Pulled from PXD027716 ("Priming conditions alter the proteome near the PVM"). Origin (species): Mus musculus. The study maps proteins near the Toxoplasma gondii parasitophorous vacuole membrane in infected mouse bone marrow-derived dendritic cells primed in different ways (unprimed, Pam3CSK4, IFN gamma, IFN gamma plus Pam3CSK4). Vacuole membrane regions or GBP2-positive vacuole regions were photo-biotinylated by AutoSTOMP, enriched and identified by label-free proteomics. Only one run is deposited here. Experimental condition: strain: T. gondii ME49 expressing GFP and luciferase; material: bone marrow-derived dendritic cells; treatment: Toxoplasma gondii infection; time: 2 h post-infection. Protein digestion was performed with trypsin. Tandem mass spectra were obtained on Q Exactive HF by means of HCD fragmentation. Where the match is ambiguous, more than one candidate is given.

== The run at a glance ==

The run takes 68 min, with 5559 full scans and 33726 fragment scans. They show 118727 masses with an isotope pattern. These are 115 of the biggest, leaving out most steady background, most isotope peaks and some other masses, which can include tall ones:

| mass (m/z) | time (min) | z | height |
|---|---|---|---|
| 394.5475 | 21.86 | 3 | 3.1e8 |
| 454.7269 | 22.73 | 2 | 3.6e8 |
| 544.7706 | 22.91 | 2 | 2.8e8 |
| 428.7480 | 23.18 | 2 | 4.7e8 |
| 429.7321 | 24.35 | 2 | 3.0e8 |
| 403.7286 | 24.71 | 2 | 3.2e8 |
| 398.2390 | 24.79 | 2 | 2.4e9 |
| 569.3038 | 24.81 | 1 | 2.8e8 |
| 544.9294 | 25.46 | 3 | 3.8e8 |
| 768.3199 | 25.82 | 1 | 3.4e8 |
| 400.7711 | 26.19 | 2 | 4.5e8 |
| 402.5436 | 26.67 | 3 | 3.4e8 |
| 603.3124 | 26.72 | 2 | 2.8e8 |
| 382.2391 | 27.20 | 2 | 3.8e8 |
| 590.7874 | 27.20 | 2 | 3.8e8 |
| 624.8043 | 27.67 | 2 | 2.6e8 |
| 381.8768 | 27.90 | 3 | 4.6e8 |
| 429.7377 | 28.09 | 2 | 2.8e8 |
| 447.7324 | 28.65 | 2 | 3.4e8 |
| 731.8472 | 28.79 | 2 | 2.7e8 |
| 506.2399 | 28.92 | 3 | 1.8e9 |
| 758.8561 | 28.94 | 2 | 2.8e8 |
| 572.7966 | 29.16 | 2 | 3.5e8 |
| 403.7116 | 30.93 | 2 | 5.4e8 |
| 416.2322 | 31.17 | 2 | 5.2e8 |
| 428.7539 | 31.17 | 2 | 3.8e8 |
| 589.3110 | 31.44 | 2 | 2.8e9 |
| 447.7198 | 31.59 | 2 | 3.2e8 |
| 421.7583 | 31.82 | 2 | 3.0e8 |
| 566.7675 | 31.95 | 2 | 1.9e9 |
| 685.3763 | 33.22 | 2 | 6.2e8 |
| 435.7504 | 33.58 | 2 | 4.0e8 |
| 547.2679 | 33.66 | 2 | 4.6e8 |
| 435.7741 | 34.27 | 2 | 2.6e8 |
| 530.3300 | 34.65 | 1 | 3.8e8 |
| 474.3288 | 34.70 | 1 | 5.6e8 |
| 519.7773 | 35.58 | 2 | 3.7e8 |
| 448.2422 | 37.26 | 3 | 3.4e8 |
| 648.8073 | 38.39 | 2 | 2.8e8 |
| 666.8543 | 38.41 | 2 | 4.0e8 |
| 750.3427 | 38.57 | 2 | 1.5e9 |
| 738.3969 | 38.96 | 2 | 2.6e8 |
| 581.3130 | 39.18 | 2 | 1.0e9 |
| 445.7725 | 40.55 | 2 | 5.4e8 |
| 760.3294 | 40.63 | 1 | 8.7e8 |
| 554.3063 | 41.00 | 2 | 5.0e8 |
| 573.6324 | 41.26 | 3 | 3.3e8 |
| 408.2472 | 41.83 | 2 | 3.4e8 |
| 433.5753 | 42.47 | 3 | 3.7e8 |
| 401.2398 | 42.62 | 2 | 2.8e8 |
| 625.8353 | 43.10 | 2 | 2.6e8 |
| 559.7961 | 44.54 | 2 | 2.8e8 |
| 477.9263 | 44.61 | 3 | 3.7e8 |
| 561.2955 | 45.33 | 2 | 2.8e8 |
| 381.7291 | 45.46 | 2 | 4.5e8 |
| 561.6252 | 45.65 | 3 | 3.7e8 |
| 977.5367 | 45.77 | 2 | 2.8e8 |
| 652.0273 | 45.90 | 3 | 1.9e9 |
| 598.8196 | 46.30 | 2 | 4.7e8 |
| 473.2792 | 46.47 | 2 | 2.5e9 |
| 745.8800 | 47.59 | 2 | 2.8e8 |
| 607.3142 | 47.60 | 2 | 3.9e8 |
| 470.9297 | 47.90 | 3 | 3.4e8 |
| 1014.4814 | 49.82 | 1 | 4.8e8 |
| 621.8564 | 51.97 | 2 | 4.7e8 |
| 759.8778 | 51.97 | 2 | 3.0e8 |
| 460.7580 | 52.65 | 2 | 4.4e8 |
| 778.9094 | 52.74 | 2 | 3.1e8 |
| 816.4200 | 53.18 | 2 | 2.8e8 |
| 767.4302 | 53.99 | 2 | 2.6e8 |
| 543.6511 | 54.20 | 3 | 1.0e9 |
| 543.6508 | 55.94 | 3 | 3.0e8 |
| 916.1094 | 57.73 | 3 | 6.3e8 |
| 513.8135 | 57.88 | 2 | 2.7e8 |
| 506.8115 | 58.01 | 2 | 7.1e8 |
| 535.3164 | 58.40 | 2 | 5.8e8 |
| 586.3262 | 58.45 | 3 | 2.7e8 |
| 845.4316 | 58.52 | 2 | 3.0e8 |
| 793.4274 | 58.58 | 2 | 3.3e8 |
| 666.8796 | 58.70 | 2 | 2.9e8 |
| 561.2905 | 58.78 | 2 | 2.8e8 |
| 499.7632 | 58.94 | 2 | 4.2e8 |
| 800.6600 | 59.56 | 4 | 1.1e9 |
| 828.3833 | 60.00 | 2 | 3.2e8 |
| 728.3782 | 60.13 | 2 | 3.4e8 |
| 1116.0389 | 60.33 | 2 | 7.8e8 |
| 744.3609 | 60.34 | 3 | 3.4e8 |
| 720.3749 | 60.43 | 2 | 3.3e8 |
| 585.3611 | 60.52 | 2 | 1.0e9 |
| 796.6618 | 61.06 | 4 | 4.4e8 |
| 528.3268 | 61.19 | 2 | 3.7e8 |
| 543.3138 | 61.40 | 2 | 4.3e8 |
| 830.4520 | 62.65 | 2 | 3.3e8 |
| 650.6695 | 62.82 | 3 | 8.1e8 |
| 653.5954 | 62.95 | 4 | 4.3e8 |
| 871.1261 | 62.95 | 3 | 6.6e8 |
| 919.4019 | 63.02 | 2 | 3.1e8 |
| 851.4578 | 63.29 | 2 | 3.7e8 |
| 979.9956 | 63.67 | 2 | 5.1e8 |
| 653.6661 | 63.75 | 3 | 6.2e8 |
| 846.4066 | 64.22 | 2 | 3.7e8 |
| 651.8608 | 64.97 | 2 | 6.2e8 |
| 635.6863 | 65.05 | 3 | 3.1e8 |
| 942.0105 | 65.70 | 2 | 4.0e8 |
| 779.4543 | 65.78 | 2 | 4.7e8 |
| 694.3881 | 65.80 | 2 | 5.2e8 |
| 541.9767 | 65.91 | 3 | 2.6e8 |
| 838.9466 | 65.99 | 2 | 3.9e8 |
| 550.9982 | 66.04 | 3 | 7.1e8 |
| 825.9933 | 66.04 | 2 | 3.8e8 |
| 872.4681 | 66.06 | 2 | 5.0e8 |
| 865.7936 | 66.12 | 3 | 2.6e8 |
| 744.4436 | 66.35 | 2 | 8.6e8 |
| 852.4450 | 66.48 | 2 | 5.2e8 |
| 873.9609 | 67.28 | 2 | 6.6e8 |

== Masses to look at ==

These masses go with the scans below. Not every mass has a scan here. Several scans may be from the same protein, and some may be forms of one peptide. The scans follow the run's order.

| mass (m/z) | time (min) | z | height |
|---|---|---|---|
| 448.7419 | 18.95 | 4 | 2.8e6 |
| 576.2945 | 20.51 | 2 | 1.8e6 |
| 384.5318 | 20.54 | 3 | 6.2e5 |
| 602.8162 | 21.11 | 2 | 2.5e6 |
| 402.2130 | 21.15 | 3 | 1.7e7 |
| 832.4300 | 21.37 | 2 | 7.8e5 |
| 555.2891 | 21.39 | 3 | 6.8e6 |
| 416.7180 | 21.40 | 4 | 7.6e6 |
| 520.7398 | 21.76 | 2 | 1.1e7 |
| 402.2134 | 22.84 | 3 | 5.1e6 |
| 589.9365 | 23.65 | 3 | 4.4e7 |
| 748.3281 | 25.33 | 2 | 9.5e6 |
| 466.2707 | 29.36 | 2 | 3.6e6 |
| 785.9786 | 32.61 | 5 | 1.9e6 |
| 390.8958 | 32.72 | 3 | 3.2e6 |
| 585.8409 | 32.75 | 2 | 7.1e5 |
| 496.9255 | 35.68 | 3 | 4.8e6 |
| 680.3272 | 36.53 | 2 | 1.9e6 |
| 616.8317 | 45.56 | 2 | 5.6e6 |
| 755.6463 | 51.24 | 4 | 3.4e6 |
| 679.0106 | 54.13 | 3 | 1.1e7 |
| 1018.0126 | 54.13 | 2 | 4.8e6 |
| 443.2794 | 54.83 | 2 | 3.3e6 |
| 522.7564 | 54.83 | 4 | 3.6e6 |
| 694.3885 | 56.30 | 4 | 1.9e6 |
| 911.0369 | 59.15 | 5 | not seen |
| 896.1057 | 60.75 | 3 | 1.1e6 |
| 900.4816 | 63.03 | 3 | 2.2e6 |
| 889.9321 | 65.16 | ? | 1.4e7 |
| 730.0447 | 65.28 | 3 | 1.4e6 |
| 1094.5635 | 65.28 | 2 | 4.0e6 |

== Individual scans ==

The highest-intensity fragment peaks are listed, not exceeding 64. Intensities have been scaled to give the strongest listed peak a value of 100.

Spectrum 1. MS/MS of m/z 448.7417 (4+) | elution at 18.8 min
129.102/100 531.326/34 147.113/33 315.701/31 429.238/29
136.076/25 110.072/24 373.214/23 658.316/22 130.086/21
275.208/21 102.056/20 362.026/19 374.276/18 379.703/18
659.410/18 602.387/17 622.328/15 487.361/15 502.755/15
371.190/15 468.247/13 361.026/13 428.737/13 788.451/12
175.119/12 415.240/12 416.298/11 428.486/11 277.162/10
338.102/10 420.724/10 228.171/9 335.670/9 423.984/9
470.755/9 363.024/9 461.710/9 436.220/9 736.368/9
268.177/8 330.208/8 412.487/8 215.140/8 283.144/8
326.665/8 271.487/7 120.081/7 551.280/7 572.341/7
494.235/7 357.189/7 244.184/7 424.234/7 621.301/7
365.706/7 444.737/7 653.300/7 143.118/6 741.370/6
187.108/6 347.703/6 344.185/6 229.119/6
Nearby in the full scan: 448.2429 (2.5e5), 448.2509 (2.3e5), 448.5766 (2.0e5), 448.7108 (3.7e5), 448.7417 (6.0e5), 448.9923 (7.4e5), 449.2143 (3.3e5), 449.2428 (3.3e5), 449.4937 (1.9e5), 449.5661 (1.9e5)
Fragment assignments:
* 147.113 = y1
* 275.208 = y2
* 374.276 = y3
* 487.361 = y4
* 244.184 = y4^2+
* 602.387 = y5
* 659.410 = y6
* 330.208 = y6^2+
* 788.451 = y7
* 468.247 = y8^2+
* 344.185 = b6^2+
* 379.703 = b7^2+
* 429.238 = b8^2+
* 502.755 = b9^2+
* 653.300 = b12^2+
* 129.102 = y1-H2O
* 130.086 = y1-NH3
* 268.177 = b2-NH3
* 335.670 = b6-NH3^2+
* 741.370 = b7-NH3
* 371.190 = b7-NH3^2+
* 420.724 = b8-NH3^2+
* 102.056 = imm E
Suggested sequence: KRPASM[Oxidation]AVM[Oxidation]EGDLVKK (confidence 99%)

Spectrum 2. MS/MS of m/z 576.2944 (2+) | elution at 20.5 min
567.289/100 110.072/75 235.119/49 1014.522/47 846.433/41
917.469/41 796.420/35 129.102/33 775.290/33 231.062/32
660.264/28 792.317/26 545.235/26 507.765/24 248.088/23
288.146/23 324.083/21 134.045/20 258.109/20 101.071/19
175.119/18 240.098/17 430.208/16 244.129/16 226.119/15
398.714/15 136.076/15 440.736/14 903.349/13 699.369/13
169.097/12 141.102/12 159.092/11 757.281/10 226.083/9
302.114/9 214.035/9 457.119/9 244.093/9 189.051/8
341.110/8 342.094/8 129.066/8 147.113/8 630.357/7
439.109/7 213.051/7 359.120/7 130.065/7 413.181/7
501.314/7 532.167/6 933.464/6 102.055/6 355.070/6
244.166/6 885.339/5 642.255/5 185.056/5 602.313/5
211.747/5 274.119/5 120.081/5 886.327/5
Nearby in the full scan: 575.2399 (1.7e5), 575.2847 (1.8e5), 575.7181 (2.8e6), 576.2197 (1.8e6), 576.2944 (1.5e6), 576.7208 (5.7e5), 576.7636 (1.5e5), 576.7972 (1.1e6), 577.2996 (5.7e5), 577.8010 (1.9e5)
Fragment assignments:
* 175.119 = y1
* 501.314 = y4
* 630.357 = y5
* 846.433 = y7
* 917.469 = y8
* 1014.522 = y9
* 507.765 = y9^2+
* 235.119 = b2
* 288.146 = b3-H2O
* 567.289 = p-H2O^2+
* 102.055 = imm E
* 110.072 = imm H
Suggested sequence: HPASEEVNLR (confidence 99%)
Probably co-isolated: KDWDDDQND, 2+, precursor 575.72. Ions: y1 134.045, b2 244.129, y2 248.088, b3 430.208, b4 545.235, b5 660.264, b6 775.290, b7 903.349

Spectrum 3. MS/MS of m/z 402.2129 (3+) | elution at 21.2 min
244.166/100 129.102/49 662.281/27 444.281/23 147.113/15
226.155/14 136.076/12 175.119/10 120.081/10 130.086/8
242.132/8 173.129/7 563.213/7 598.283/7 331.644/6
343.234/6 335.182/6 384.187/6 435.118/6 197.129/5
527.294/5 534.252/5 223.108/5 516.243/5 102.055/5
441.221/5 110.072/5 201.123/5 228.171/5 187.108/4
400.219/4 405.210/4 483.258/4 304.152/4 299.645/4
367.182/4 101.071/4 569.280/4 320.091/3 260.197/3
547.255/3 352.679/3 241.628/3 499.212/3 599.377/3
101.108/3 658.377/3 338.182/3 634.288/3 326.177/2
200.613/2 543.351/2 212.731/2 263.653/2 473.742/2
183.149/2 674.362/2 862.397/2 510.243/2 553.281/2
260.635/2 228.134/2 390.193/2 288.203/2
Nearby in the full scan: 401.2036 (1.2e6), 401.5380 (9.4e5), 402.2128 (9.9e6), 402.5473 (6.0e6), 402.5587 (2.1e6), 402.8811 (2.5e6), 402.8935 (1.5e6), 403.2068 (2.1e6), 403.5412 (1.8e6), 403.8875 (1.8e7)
Fragment assignments:
* 147.113 = y1
* 244.166 = y2
* 343.234 = y3
* 444.281 = y4
* 543.351 = y5
* 658.377 = y6
* 553.281 = y10^2+
* 228.171 = b2
* 400.219 = b4
* 200.613 = b4^2+
* 547.255 = b5
* 662.281 = b6
* 331.644 = b6^2+
* 862.397 = b8
* 129.102 = y1-H2O
* 130.086 = y1-NH3
* 226.155 = y2-H2O
* 483.258 = b5-CH4SO
* 598.283 = b6-CH4SO
* 634.288 = a6
* 173.129 = int VT-CO
* 197.129 = int VP
* 201.123 = int VT
* 320.091 = int GDM[Oxidation]
* 435.118 = int GDM[Oxidation]D
* 101.108 = imm K
Suggested sequence: VKGDM[Oxidation]DVTVPK (confidence 99%)

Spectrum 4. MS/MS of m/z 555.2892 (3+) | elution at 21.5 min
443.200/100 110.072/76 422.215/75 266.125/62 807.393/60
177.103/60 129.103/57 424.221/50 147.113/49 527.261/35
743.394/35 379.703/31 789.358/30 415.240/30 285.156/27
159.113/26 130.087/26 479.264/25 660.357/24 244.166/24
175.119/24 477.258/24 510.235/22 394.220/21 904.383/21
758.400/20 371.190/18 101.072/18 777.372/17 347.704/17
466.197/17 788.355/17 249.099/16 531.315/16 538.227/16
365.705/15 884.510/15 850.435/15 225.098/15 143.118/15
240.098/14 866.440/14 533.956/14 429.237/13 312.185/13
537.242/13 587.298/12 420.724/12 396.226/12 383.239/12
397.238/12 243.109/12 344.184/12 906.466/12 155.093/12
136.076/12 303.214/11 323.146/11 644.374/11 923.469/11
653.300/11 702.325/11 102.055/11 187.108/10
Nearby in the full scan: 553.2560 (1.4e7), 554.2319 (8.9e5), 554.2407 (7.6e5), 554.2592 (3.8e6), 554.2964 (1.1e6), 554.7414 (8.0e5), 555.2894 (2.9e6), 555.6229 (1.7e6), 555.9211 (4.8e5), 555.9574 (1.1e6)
Relative to scan 1, this peptide measures about 128.09 Da lighter. Recurring here: that scan's b6^2+, b7^2+, b8^2+, b12^2+ and y1. Shifted by that mass: scan 1's y6 to 531.315 (y5 here), y7 to 660.357 (y6 here).
Fragment assignments:
* 147.113 = y1
* 531.315 = y5
* 660.357 = y6
* 807.393 = y7
* 906.466 = y8
* 344.184 = b6^2+
* 758.400 = b7
* 379.703 = b7^2+
* 429.237 = b8^2+
* 653.300 = b12^2+
* 129.103 = y1-H2O
* 130.087 = y1-NH3
* 743.394 = y7-CH4SO
* 371.190 = b7-NH3^2+
* 420.724 = b8-NH3^2+
* 533.956 = p-CH4SO^3+
* 102.055 = imm E
Suggested sequence: KRPASM[Oxidation]AVM[Oxidation]EGDLVK (confidence 99%)

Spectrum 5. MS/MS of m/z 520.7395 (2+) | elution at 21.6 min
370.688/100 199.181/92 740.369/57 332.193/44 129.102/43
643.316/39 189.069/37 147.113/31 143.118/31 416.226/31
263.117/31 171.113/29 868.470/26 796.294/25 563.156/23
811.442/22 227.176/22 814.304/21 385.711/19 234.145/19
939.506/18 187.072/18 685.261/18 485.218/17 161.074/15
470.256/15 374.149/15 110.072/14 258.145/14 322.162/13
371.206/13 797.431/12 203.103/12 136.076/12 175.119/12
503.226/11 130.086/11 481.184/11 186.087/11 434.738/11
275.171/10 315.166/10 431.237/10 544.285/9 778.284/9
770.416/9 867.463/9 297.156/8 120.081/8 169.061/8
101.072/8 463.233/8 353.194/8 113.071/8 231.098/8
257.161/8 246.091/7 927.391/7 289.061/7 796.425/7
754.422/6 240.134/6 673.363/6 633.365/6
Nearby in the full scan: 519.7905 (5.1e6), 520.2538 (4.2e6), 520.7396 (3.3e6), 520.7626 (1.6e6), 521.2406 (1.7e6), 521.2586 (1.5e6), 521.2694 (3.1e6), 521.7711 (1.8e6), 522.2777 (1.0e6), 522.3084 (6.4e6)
Fragment assignments:
* 147.113 = y1
* 234.145 = y2
* 371.206 = y3
* 685.261 = y5
* 814.304 = y6
* 927.391 = y7
* 227.176 = b2
* 129.102 = y1-H2O
* 130.086 = y1-NH3
* 353.194 = y3-H2O
* 796.294 = y6-H2O
* 199.181 = a2
* 110.072 = imm H
* 136.076 = imm Y
Suggested sequence: LIEYC[Trioxidation]HSK (confidence 90%)

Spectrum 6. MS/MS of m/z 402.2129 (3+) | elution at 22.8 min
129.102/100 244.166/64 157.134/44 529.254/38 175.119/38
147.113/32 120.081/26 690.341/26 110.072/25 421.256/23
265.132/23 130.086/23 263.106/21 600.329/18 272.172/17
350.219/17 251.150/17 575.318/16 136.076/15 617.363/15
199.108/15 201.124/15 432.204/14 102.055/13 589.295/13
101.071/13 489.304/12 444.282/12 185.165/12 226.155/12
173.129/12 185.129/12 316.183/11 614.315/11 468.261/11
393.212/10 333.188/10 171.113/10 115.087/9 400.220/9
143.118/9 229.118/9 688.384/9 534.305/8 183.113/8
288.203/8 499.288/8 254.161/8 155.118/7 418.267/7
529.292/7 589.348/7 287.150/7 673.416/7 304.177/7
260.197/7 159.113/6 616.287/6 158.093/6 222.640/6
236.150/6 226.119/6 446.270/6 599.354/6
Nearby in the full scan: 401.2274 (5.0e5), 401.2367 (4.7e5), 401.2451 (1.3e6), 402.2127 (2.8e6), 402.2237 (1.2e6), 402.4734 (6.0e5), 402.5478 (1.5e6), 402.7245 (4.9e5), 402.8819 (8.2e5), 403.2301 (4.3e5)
Fragment assignments:
* 147.113 = y1
* 244.166 = y2
* 444.282 = y4
* 400.220 = b4
* 499.288 = b5
* 614.315 = b6
* 129.102 = y1-H2O
* 130.086 = y1-NH3
* 226.155 = y2-H2O
Suggested sequence: VKGDVDM[Oxidation]SLPK (confidence 95%)
Probably co-isolated: IHVAPASPC[Carbamidomethyl]PR, 3+, precursor 402.21. Ions: y1 175.119, b2 251.150, y2 272.172, b3 350.219, b4 421.256, y3 432.204, y4 529.254, b6 589.348, y5 616.287

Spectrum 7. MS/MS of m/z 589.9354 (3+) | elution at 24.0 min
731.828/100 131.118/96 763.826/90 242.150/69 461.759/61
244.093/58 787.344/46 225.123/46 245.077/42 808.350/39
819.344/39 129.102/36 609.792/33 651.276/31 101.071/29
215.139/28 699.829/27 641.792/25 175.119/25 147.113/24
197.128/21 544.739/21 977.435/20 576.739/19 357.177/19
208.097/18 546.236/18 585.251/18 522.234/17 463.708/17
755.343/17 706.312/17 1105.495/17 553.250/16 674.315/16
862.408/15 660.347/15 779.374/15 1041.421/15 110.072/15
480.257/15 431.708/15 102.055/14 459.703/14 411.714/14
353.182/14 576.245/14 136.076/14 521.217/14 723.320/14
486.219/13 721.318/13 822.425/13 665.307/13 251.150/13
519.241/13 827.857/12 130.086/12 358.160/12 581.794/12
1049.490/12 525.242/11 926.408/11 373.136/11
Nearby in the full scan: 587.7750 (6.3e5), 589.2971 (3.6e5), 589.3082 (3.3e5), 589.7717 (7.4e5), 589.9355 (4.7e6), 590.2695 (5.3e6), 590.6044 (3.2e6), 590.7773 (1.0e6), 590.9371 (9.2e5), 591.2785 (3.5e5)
Fragment assignments: no assignments
Suggested sequence: not identified

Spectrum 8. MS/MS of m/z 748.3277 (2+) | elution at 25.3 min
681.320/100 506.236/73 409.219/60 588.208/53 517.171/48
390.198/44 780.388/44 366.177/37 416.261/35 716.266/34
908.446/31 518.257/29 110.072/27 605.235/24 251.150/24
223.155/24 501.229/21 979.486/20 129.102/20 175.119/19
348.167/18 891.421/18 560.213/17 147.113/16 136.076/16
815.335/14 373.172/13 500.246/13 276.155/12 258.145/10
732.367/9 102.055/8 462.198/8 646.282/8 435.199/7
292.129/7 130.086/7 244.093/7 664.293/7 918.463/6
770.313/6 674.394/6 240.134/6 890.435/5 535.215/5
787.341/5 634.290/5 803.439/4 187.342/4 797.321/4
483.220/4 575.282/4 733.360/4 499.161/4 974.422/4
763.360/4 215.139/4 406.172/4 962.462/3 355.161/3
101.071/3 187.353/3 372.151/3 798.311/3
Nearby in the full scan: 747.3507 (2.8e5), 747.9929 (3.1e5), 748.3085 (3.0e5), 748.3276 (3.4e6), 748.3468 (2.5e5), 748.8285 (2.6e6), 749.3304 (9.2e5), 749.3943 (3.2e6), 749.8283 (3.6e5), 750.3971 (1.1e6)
Fragment assignments:
* 147.113 = y1
* 276.155 = y2
* 390.198 = y3
* 518.257 = y4
* 681.320 = y5
* 780.388 = y6
* 908.446 = y7
* 979.486 = y8
* 251.150 = b2
* 366.177 = b3
* 517.171 = b4
* 588.208 = b5
* 716.266 = b6
* 815.335 = b7
* 129.102 = y1-H2O
* 130.086 = y1-NH3
* 258.145 = y2-H2O
* 373.172 = y3-NH3
* 500.246 = y4-H2O
* 501.229 = y4-NH3
* 664.293 = y5-NH3
* 763.360 = y6-NH3
* 890.435 = y7-H2O
* 891.421 = y7-NH3
* 962.462 = y8-NH3
* 348.167 = b3-H2O
* 499.161 = b4-H2O
* 797.321 = b7-H2O
* 798.311 = b7-NH3
* 223.155 = a2
* 560.213 = a5
* 787.341 = a7
* 244.093 = int NE
* 292.129 = int YQ
* 372.151 = int QNE
* 406.172 = int YQN
* 535.215 = int YQNE
* 101.071 = imm Q
* 102.055 = imm E
* 110.072 = imm H
* 136.076 = imm Y
Suggested sequence: HIDC[Trioxidation]AQVYQNEK (confidence 90%)

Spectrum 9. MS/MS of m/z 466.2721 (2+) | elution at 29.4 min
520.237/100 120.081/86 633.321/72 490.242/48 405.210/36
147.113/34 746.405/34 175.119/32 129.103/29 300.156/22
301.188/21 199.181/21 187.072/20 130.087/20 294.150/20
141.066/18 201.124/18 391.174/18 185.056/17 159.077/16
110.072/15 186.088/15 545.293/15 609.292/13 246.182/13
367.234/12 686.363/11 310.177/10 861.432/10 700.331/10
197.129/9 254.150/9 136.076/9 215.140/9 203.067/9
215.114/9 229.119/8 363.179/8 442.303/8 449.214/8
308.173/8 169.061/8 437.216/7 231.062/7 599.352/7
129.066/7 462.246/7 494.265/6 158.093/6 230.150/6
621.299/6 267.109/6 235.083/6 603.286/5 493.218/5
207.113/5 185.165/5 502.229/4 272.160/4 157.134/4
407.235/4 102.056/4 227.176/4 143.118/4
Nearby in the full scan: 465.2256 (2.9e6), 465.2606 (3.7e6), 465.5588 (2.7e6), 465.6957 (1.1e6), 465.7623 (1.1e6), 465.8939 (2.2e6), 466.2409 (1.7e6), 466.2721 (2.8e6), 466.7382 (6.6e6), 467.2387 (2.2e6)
Fragment assignments: no assignments
Suggested sequence: not identified
Seems to contain ions of: ADLIDTER, 2+, precursor 466.74. Ions: y1 175.119, b2 187.072, b3 300.156, y3 405.210, y4 520.237, y5 633.321, y6 746.405, y7 861.432

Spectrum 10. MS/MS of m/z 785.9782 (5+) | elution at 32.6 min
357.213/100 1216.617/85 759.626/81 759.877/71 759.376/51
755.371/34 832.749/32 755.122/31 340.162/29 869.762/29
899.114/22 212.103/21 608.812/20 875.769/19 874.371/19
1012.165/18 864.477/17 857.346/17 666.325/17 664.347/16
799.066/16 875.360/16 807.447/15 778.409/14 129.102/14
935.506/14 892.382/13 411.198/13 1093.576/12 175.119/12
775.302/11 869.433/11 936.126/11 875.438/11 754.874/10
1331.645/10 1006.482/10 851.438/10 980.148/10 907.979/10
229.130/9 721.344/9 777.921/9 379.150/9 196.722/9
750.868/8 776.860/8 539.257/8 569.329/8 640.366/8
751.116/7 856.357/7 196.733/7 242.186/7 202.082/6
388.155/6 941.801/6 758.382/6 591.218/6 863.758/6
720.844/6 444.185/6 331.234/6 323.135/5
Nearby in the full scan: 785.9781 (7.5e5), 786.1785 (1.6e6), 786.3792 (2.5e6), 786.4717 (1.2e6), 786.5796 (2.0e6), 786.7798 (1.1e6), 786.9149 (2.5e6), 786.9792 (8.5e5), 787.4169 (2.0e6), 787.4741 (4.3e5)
Fragment assignments:
* 175.119 = y1
* 807.447 = y7
* 935.506 = y9
* 1093.576 = y11
* 664.347 = y13^2+
* 758.382 = y15^2+
* 851.438 = y17^2+
* 907.979 = y18^2+
* 799.066 = y24^3+
* 832.749 = y25^3+
* 875.438 = y26^3+
* 899.114 = y27^3+
* 941.801 = y28^3+
* 1012.165 = y30^3+
* 202.082 = b2
* 444.185 = b4
* 591.218 = b5
* 892.382 = b8
* 775.302 = b7-H2O
* 874.371 = b8-H2O
* 875.360 = b8-NH3
* 340.162 = int PNQ
* 411.198 = int PNQA
* 539.257 = int PNQAQ
* 875.769 = y26^3+ isotope
Suggested sequence: NSNQM[Oxidation]TTVPNQAQTGGNSHQLSVSTPHSAAGPSPHTLR (confidence 90%)

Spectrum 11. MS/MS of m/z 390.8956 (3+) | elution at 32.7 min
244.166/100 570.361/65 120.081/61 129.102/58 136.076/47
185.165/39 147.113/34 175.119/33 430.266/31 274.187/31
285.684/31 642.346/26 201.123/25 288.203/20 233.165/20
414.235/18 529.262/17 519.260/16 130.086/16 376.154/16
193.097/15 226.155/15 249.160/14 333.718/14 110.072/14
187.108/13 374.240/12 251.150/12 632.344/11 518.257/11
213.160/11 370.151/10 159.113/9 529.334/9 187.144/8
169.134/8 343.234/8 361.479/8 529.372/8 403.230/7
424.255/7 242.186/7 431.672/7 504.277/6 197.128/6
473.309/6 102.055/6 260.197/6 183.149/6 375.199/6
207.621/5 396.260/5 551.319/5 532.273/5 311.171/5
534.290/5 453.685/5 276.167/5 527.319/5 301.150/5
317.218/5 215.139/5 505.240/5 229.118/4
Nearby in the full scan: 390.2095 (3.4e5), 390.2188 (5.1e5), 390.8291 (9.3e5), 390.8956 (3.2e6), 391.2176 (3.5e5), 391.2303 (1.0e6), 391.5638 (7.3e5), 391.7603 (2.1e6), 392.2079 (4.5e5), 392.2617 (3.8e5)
Fragment assignments:
* 147.113 = y1
* 244.166 = y2
* 343.234 = y3
* 430.266 = y4
* 529.334 = y5
* 242.186 = b2
* 414.235 = b4
* 207.621 = b4^2+
* 527.319 = b5
* 642.346 = b6
* 129.102 = y1-H2O
* 130.086 = y1-NH3
* 226.155 = y2-H2O
* 504.277 = b10-NH3^2+
* 301.150 = int KGD
Suggested sequence: IKGDIDVSVPK (confidence 99%)
Probably co-isolated: VLPVGGIK, 2+, precursor 391.76. Ions: b2 213.160, y2 260.197, y3 317.218, y4 374.240, y5 473.309, y6 570.361

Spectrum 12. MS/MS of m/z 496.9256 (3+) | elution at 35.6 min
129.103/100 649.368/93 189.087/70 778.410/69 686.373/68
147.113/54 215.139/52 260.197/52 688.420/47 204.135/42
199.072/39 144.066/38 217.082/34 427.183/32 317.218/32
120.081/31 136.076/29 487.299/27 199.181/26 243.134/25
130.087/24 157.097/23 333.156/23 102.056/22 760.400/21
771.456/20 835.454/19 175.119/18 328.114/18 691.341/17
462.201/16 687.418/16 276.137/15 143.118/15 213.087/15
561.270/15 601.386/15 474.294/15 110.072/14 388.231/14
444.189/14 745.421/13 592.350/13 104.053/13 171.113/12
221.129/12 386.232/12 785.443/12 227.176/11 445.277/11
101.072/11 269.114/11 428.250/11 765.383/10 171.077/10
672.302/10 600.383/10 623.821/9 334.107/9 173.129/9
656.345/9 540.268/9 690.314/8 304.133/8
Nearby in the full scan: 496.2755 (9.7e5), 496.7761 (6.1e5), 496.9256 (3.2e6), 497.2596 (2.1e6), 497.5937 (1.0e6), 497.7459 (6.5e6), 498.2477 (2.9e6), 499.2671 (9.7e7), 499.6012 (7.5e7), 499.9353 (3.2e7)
Fragment assignments:
* 147.113 = y1
* 260.197 = y2
* 474.294 = y4
* 686.373 = y6
* 785.443 = y7
* 623.821 = y11^2+
* 243.134 = b2
* 129.103 = y1-H2O
* 130.087 = y1-NH3
* 215.139 = a2
* 334.107 = int GEM[Oxidation]
* 427.183 = int PDVD
* 462.201 = int GEM[Oxidation]K
* 540.268 = int PDVDI
* 102.056 = imm E
* 104.053 = imm M
Suggested sequence: IEGEM[Oxidation]KVPDVDIK (confidence 99%)
Probably co-isolated: GVM[Oxidation]SLVNVR, 2+, precursor 495.77. Ions: b2 157.097, y1 175.119, b3 304.133, y3 388.231, y4 487.299, y5 600.383, y6 687.418

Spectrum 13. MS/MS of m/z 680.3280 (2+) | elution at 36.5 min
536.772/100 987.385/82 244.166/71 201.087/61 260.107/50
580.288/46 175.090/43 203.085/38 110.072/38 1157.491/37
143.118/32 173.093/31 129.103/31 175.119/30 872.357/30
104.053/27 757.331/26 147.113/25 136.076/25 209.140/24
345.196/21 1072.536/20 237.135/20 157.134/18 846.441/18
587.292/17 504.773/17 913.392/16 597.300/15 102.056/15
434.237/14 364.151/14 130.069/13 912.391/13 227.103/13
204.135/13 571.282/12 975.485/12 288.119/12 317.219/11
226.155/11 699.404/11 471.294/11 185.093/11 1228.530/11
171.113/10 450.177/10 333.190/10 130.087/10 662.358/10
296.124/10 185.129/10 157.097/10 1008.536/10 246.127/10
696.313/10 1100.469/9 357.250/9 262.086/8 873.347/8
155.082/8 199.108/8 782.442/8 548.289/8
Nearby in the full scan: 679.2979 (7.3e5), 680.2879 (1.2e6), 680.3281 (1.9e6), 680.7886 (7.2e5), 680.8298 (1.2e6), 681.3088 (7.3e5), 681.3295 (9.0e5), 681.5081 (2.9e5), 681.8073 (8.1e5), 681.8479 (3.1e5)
Fragment assignments:
* 147.113 = y1
* 244.166 = y2
* 357.250 = y3
* 471.294 = y4
* 699.404 = y6
* 846.441 = y7
* 975.485 = y8
* 1072.536 = y9
* 536.772 = y9^2+
* 580.288 = y10^2+
* 201.087 = b2
* 288.119 = b3
* 129.103 = y1-H2O
* 130.087 = y1-NH3
* 226.155 = y2-H2O
* 782.442 = y7-CH4SO
* 1008.536 = y9-CH4SO
* 504.773 = y9-CH4SO^2+
* 548.289 = y10-CH4SO^2+
* 571.282 = y10-H2O^2+
* 173.093 = a2
* 102.056 = imm E
* 104.053 = imm M
Suggested sequence: AESPEM[Oxidation]EVNLPK (confidence 99%)

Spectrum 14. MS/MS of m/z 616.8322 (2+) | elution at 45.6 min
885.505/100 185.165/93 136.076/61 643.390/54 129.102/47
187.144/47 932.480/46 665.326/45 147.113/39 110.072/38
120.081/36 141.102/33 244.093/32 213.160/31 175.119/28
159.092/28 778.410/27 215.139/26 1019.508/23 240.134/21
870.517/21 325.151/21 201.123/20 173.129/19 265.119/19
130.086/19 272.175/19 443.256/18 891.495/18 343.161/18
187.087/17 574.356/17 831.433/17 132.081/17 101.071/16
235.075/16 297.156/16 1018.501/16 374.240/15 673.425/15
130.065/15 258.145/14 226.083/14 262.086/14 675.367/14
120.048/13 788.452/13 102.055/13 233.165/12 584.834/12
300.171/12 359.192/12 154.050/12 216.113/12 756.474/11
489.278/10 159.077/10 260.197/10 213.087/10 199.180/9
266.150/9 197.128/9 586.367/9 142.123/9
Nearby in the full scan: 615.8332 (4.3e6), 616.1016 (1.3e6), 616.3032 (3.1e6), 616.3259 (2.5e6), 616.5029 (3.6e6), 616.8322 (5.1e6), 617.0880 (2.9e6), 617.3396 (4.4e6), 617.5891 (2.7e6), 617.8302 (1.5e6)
Fragment assignments:
* 147.113 = y1
* 260.197 = y2
* 374.240 = y3
* 574.356 = y5
* 673.425 = y6
* 788.452 = y7
* 885.505 = y8
* 443.256 = y8^2+
* 201.123 = b2
* 129.102 = y1-H2O
* 130.086 = y1-NH3
* 173.129 = a2
* 584.834 = p-CH4SO^2+
Suggested sequence: ISM[Oxidation]PDVSLNLK (confidence 99%)
Probably co-isolated: TLM[Oxidation]NLGGLAVAR, 2+, precursor 616.35. Ions: y1 175.119, b2 215.139, y6 586.367, y7 643.390, y8 756.474, y9 870.517

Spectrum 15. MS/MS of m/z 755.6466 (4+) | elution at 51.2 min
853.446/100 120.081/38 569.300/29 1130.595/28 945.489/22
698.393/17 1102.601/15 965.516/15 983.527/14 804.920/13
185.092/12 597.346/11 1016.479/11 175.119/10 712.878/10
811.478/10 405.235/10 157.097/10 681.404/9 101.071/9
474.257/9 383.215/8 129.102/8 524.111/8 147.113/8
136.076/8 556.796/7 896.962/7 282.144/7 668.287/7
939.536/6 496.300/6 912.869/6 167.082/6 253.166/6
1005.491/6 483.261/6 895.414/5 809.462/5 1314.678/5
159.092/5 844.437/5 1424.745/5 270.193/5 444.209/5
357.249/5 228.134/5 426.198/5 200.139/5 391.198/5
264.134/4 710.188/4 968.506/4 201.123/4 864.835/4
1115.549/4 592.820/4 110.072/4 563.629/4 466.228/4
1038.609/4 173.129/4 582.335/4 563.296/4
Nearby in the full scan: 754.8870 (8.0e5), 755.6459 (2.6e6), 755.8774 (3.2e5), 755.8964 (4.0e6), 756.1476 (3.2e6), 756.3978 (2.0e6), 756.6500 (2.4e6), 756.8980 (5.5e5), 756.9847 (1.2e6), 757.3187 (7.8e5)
Fragment assignments:
* 175.119 = y1
* 383.215 = y3
* 496.300 = y4
* 597.346 = y5
* 698.393 = y6
* 811.478 = y7
* 939.536 = y8
* 1038.609 = y9
* 1424.745 = y13
* 712.878 = y13^2+
* 804.920 = y15^2+
* 853.446 = y16^2+
* 569.300 = y16^3+
* 896.962 = y17^2+
* 945.489 = y18^2+
* 270.193 = b2
* 582.335 = b5
* 681.404 = b6
* 809.462 = b7
* 405.235 = b7^2+
* 983.527 = b9
* 1130.595 = b10
* 1314.678 = b12
* 844.437 = y16-H2O^2+
* 253.166 = b2-NH3
* 965.516 = b9-H2O
* 483.261 = b9-H2O^2+
* 556.796 = b10-H2O^2+
* 1102.601 = a10
* 157.097 = int PS-CO
* 167.082 = int PS-H2O
* 185.092 = int PS
* 200.139 = int VQ-CO
* 228.134 = int VQ
* 264.134 = int PSP-H2O
* 282.144 = int PSP
* 466.228 = int PSPPS
* 101.071 = imm Q
* 110.072 = imm H
* 120.081 = imm F
Suggested sequence: LRPQSVQSSFPSPPSPSSDVQLTTLAHR (confidence 99%)

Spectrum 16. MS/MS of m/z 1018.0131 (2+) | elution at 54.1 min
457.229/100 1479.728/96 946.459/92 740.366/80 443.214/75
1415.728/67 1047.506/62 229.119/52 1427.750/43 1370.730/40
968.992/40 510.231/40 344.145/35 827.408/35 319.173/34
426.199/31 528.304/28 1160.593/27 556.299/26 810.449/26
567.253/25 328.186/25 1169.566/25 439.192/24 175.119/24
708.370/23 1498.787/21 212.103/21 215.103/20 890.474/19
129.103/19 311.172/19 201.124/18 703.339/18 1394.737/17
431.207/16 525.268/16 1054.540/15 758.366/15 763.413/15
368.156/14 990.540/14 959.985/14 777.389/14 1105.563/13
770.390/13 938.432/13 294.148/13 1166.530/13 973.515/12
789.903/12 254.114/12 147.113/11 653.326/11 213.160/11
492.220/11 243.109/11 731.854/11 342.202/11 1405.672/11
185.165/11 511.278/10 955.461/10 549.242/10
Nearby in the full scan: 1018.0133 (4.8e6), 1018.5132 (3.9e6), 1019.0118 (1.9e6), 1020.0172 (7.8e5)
Fragment assignments:
* 147.113 = y1
* 294.148 = y2
* 431.207 = y3
* 770.390 = y6
* 827.408 = y7
* 955.461 = y8
* 1054.540 = y9
* 1169.566 = y10
* 1479.728 = y13
* 740.366 = y13^2+
* 789.903 = y14^2+
* 229.119 = b2
* 342.202 = b3
* 457.229 = b4
* 556.299 = b5
* 129.103 = y1-H2O
* 763.413 = y7-CH4SO
* 938.432 = y8-NH3
* 990.540 = y9-CH4SO
* 1105.563 = y10-CH4SO
* 1415.728 = y13-CH4SO
* 708.370 = y13-CH4SO^2+
* 731.854 = y13-NH3^2+
* 201.124 = a2
* 528.304 = a5
* 311.172 = int VPN
* 328.186 = int IDV
* 344.145 = int DID
* 426.199 = int DVPN
* 443.214 = int DIDV
* 525.268 = int PNVDV
* 653.326 = int PNVDVQ
Suggested sequence: LDIDVPNVDVQGPELHM[Oxidation]K (confidence 99%)

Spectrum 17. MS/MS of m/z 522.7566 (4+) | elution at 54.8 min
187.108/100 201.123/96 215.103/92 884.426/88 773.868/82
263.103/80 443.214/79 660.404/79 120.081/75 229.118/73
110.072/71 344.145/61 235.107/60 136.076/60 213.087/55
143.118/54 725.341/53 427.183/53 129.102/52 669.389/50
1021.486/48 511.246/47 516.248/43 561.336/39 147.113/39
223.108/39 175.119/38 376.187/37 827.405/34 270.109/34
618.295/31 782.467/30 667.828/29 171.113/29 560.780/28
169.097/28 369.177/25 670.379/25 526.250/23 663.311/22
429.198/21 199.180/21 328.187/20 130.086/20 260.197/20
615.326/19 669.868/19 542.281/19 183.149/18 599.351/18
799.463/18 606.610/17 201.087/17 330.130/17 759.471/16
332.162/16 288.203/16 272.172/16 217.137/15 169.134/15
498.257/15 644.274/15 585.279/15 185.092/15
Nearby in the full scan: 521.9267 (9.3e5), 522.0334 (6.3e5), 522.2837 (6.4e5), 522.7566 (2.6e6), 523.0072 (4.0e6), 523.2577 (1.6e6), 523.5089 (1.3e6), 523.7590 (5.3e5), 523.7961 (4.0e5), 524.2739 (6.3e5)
Fragment assignments:
* 147.113 = y1
* 260.197 = y2
* 615.326 = y4
* 827.405 = y6
* 884.426 = y7
* 1021.486 = y8
* 511.246 = y8^2+
* 560.780 = y9^2+
* 618.295 = y10^2+
* 667.828 = y11^2+
* 725.341 = y12^2+
* 773.868 = y13^2+
* 516.248 = y13^3+
* 215.103 = b2
* 328.187 = b3
* 443.214 = b4
* 542.281 = b5
* 129.102 = y1-H2O
* 130.086 = y1-NH3
* 187.108 = a2
* 270.109 = int GPD
* 330.130 = int DVD
* 344.145 = int DID
* 427.183 = int DVPD
* 429.198 = int DVDV
* 526.250 = int PDVDV
* 663.311 = int PDVDVH
* 110.072 = imm H
Suggested sequence: VDIDVPDVDVHGPDW[Dioxidation]HLK (confidence 85%)

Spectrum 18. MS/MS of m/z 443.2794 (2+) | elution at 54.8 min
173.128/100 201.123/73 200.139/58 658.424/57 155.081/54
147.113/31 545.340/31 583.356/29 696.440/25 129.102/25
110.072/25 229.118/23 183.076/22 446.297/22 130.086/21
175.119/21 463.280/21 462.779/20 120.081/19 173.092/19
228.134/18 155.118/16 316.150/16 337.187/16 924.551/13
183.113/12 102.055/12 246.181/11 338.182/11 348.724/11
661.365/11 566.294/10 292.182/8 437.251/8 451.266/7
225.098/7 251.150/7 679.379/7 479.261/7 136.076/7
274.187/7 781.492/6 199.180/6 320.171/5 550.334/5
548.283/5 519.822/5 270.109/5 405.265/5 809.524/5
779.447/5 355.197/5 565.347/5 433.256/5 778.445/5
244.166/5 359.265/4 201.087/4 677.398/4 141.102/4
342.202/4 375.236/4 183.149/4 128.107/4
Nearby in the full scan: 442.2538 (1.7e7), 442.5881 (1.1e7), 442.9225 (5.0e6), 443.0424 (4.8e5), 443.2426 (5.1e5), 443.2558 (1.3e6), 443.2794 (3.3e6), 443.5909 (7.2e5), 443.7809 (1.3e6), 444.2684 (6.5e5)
Fragment assignments:
* 175.119 = y1
* 375.236 = y3
* 545.340 = y5
* 658.424 = y6
* 228.134 = b2
* 200.139 = a2
Suggested sequence: NILGILSR (confidence 60%); else NLLLERK (confidence 30%); else NLLTGLVR (confidence 5%)
Different peptides fit this precursor.
Probably co-isolated: EASIDILHSIVK, 3+, precursor 442.25. Ions: y1 147.113, b2 201.087, y2 246.181, y3 359.265, y4 446.297, y5 583.356, y6 696.440, y7 809.524, y8 924.551

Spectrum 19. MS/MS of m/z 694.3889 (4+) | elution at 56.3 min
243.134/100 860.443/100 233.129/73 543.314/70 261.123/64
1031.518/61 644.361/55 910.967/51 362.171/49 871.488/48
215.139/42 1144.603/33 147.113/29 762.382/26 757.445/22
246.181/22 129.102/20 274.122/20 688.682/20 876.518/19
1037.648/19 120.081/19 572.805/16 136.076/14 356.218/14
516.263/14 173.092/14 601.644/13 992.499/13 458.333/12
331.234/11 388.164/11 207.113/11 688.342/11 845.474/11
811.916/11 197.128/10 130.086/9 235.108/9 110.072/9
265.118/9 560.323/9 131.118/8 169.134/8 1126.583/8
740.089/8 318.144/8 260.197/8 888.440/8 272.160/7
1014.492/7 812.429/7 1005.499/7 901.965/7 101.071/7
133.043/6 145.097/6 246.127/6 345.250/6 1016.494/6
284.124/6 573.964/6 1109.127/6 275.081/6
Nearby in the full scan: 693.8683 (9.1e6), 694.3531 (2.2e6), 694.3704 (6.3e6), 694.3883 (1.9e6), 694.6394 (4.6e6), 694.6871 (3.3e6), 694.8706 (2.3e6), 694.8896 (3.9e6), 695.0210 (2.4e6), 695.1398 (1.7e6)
Fragment assignments:
* 147.113 = y1
* 260.197 = y2
* 1037.648 = y9
* 1109.127 = y20^2+
* 173.092 = b2
* 272.160 = b3
* 129.102 = y1-H2O
* 130.086 = y1-NH3
* 860.443 = b17-H2O^2+
* 145.097 = a2
* 101.071 = imm Q
* 110.072 = imm H
* 120.081 = imm F
Suggested sequence: TAVAQSPATAQSLNFHLPLSVRPQLK (confidence 60%)
Probably co-isolated: LEIC[Carbamidomethyl]NLTPDALK, 2+, precursor 693.87. Ions: b2 243.134, y3 331.234, b3 356.218, y5 543.314, y6 644.361, y7 757.445, y8 871.488, y9 1031.518, y10 1144.603

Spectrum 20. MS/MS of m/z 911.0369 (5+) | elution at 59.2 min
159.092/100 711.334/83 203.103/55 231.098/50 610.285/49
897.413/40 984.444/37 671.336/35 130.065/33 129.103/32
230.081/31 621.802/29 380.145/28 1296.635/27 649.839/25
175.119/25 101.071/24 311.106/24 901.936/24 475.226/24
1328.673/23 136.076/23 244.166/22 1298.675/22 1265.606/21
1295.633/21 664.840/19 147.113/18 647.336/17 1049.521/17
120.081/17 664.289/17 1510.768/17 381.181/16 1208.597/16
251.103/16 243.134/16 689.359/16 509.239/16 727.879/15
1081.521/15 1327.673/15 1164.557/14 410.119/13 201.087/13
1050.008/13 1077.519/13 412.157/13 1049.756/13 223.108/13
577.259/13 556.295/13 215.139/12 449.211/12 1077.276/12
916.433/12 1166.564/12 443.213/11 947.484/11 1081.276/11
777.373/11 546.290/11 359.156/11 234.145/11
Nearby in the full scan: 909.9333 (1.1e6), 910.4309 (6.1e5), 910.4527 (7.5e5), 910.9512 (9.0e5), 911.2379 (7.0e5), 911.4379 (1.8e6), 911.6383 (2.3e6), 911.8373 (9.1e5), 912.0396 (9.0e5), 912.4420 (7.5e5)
Fragment assignments: no assignments
Suggested sequence: not identified

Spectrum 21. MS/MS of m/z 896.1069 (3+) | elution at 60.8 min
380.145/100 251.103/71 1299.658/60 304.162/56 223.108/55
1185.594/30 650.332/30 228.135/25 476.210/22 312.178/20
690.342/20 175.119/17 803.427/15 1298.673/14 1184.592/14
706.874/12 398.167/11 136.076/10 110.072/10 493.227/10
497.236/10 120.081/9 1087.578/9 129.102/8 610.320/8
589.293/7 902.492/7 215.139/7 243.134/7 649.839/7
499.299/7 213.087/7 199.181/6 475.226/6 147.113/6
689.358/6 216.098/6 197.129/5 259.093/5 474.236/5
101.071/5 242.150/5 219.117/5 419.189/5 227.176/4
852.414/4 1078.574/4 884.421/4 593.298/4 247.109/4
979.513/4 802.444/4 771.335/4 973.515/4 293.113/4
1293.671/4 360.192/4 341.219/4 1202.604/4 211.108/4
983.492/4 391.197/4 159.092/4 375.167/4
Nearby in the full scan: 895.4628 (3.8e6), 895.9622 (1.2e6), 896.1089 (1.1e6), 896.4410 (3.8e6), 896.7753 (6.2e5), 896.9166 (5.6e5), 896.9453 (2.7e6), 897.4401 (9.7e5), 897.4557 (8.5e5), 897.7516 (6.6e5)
Fragment assignments:
* 175.119 = y1
* 312.178 = y2
* 771.335 = y7
* 884.421 = y8
* 983.492 = y9
* 852.414 = b14^2+
* 110.072 = imm H
* 120.081 = imm F
Suggested sequence: RFTVELPDC[Carbamidomethyl]SLTHFVLGDATDHR (confidence 60%)

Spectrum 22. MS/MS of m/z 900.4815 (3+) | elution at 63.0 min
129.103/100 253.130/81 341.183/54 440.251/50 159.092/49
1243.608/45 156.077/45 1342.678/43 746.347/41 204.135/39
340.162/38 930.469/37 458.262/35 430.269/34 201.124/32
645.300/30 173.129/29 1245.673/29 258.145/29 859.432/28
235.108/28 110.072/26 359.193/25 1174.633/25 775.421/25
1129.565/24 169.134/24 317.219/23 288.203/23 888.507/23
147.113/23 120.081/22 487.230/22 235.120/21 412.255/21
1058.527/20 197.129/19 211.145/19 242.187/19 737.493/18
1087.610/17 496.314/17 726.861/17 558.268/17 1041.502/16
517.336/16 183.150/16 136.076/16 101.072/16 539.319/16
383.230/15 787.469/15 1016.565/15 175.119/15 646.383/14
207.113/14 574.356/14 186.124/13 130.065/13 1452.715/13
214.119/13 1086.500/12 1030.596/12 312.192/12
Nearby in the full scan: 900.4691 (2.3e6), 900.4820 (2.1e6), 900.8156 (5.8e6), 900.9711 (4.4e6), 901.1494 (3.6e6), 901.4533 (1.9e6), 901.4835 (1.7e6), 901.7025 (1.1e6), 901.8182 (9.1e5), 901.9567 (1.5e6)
Fragment assignments:
* 147.113 = y1
* 204.135 = y2
* 317.219 = y3
* 517.336 = y5
* 646.383 = y6
* 775.421 = y7
* 888.507 = y8
* 1016.565 = y9
* 1087.610 = y10
* 1174.633 = y11
* 1245.673 = y12
* 242.187 = b2
* 737.493 = b7
* 129.103 = y1-H2O
* 186.124 = y2-H2O
* 101.072 = imm Q
Suggested sequence: KLPLTALAQNM[Oxidation]QEASAQLEESLLGK (confidence 99%)

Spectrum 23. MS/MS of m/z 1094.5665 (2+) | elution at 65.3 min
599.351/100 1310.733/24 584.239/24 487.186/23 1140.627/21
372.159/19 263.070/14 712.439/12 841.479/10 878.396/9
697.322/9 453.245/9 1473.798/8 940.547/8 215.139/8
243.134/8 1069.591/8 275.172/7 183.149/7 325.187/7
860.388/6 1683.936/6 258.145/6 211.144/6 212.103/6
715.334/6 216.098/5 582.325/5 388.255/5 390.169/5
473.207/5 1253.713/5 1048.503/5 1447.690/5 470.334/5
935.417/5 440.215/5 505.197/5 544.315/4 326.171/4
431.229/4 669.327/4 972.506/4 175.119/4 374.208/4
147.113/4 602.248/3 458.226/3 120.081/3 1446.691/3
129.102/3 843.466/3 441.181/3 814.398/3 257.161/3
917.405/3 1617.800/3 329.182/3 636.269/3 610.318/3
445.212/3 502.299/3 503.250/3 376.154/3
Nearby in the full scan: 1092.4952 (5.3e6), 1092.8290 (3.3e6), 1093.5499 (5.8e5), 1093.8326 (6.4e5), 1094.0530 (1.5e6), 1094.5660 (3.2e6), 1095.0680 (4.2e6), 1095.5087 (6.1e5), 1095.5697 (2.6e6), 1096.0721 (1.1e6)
Fragment assignments:
* 147.113 = y1
* 275.172 = y2
* 388.255 = y3
* 502.299 = y4
* 599.351 = y5
* 712.439 = y6
* 841.479 = y7
* 940.547 = y8
* 1069.591 = y9
* 1140.627 = y10
* 1253.713 = y11
* 1310.733 = y12
* 1473.798 = y13
* 1683.936 = y15
* 243.134 = b2
* 390.169 = b3
* 505.197 = b4
* 602.248 = b5
* 715.334 = b6
* 878.396 = b7
* 935.417 = b8
* 1048.503 = b9
* 129.102 = y1-H2O
* 257.161 = y2-H2O
* 258.145 = y2-NH3
* 582.325 = y5-NH3
* 326.171 = b3-CH4SO
* 372.159 = b3-H2O
* 487.186 = b4-H2O
* 584.239 = b5-H2O
* 697.322 = b6-H2O
* 814.398 = b7-CH4SO
* 860.388 = b7-H2O
* 917.405 = b8-H2O
* 215.139 = a2
* 183.149 = int PL-CO
* 211.144 = int PL
* 212.103 = int PN
* 263.070 = int M[Oxidation]D
* 325.187 = int IPN
* 374.208 = int PLY
* 376.154 = int IM[Oxidation]D
* 431.229 = int PLYG
* 453.245 = int PNIQ
* 473.207 = int IM[Oxidation]DP
* 544.315 = int PLYGI
Suggested sequence: EIM[Oxidation]DPLYGIAEVEIPNIQK (confidence 99%)

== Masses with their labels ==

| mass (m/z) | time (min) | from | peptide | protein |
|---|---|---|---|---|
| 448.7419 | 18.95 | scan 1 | KRPASM[Oxidation]AVM[Oxidation]EGDLVKK | Arhgap17 |
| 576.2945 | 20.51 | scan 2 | HPASEEVNLR | Parp4 |
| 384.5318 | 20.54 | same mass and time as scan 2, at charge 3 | HPASEEVNLR | Parp4 |
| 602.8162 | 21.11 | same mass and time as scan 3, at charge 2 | VKGDM[Oxidation]DVTVPK | Ahnak |
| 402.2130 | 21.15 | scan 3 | VKGDM[Oxidation]DVTVPK | Ahnak |
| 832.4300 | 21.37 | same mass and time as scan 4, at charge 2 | KRPASM[Oxidation]AVM[Oxidation]EGDLVK | Arhgap17 |
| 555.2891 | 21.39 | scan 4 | KRPASM[Oxidation]AVM[Oxidation]EGDLVK | Arhgap17 |
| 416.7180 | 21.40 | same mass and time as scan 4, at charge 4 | KRPASM[Oxidation]AVM[Oxidation]EGDLVK | Arhgap17 |
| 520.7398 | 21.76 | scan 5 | LIEYC[Trioxidation]HSK | Akr1b1 |
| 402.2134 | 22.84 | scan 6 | VKGDVDM[Oxidation]SLPK | Ahnak |
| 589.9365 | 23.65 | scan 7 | no label | - |
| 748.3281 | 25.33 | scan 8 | HIDC[Trioxidation]AQVYQNEK | Akr1b1 |
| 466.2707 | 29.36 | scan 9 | no label | - |
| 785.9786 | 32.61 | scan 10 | NSNQM[Oxidation]TTVPNQAQTGGNSHQLSVSTPHSAAGPSPHTLR | Arhgap17 |
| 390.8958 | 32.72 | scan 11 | IKGDIDVSVPK | Ahnak |
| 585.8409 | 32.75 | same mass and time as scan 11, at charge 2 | IKGDIDVSVPK | Ahnak |
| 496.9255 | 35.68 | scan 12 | IEGEM[Oxidation]KVPDVDIK | Ahnak |
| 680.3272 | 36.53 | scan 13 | AESPEM[Oxidation]EVNLPK | Ahnak |
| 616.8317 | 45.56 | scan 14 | ISM[Oxidation]PDVSLNLK | Ahnak |
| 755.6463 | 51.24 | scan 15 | LRPQSVQSSFPSPPSPSSDVQLTTLAHR | Aup1 |
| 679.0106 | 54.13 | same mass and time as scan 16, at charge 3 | LDIDVPNVDVQGPELHM[Oxidation]K | Ahnak |
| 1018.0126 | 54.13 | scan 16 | LDIDVPNVDVQGPELHM[Oxidation]K | Ahnak |
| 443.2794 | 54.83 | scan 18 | NILGILSR (uncertain) | Parp4, if the peptide is right |
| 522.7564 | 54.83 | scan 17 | VDIDVPDVDVHGPDW[Dioxidation]HLK | Ahnak |
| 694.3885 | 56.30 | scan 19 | TAVAQSPATAQSLNFHLPLSVRPQLK (uncertain) | Parp4, if the peptide is right |
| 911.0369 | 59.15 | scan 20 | no label | - |
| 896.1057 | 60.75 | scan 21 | RFTVELPDC[Carbamidomethyl]SLTHFVLGDATDHR (uncertain) | Cmpk2, if the peptide is right |
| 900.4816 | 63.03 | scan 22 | KLPLTALAQNM[Oxidation]QEASAQLEESLLGK | Arhgap17 |
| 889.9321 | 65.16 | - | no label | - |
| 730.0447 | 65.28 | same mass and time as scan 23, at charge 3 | EIM[Oxidation]DPLYGIAEVEIPNIQK | Arhgap17 |
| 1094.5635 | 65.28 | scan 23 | EIM[Oxidation]DPLYGIAEVEIPNIQK | Arhgap17 |

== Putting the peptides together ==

- Scans 1, 4, 10, 22 and 23: 5 peptides of Rho GTPase-activating protein 17 (Arhgap17, Q3UIA2). These scans cover residues 68-92, 118-136, 480-495 and 593-630 of its 846 residues.
- Scans 3, 6, 11, 12, 13, 14, 16 and 17: 8 peptides of AHNAK nucleoprotein (Ahnak, E9Q616). These scans cover residues 858-875, 891-902, 1208-1231, 1572-1582, 2310-2320, 2606-2623 and 2833-2843 of its 5656 residues.
- Scans 5 and 8: 2 peptides of Aldo-keto reductase family 1 member B1 (Akr1b1, P45376). These scans cover residues 42-53 and 196-203 of its 316 residues.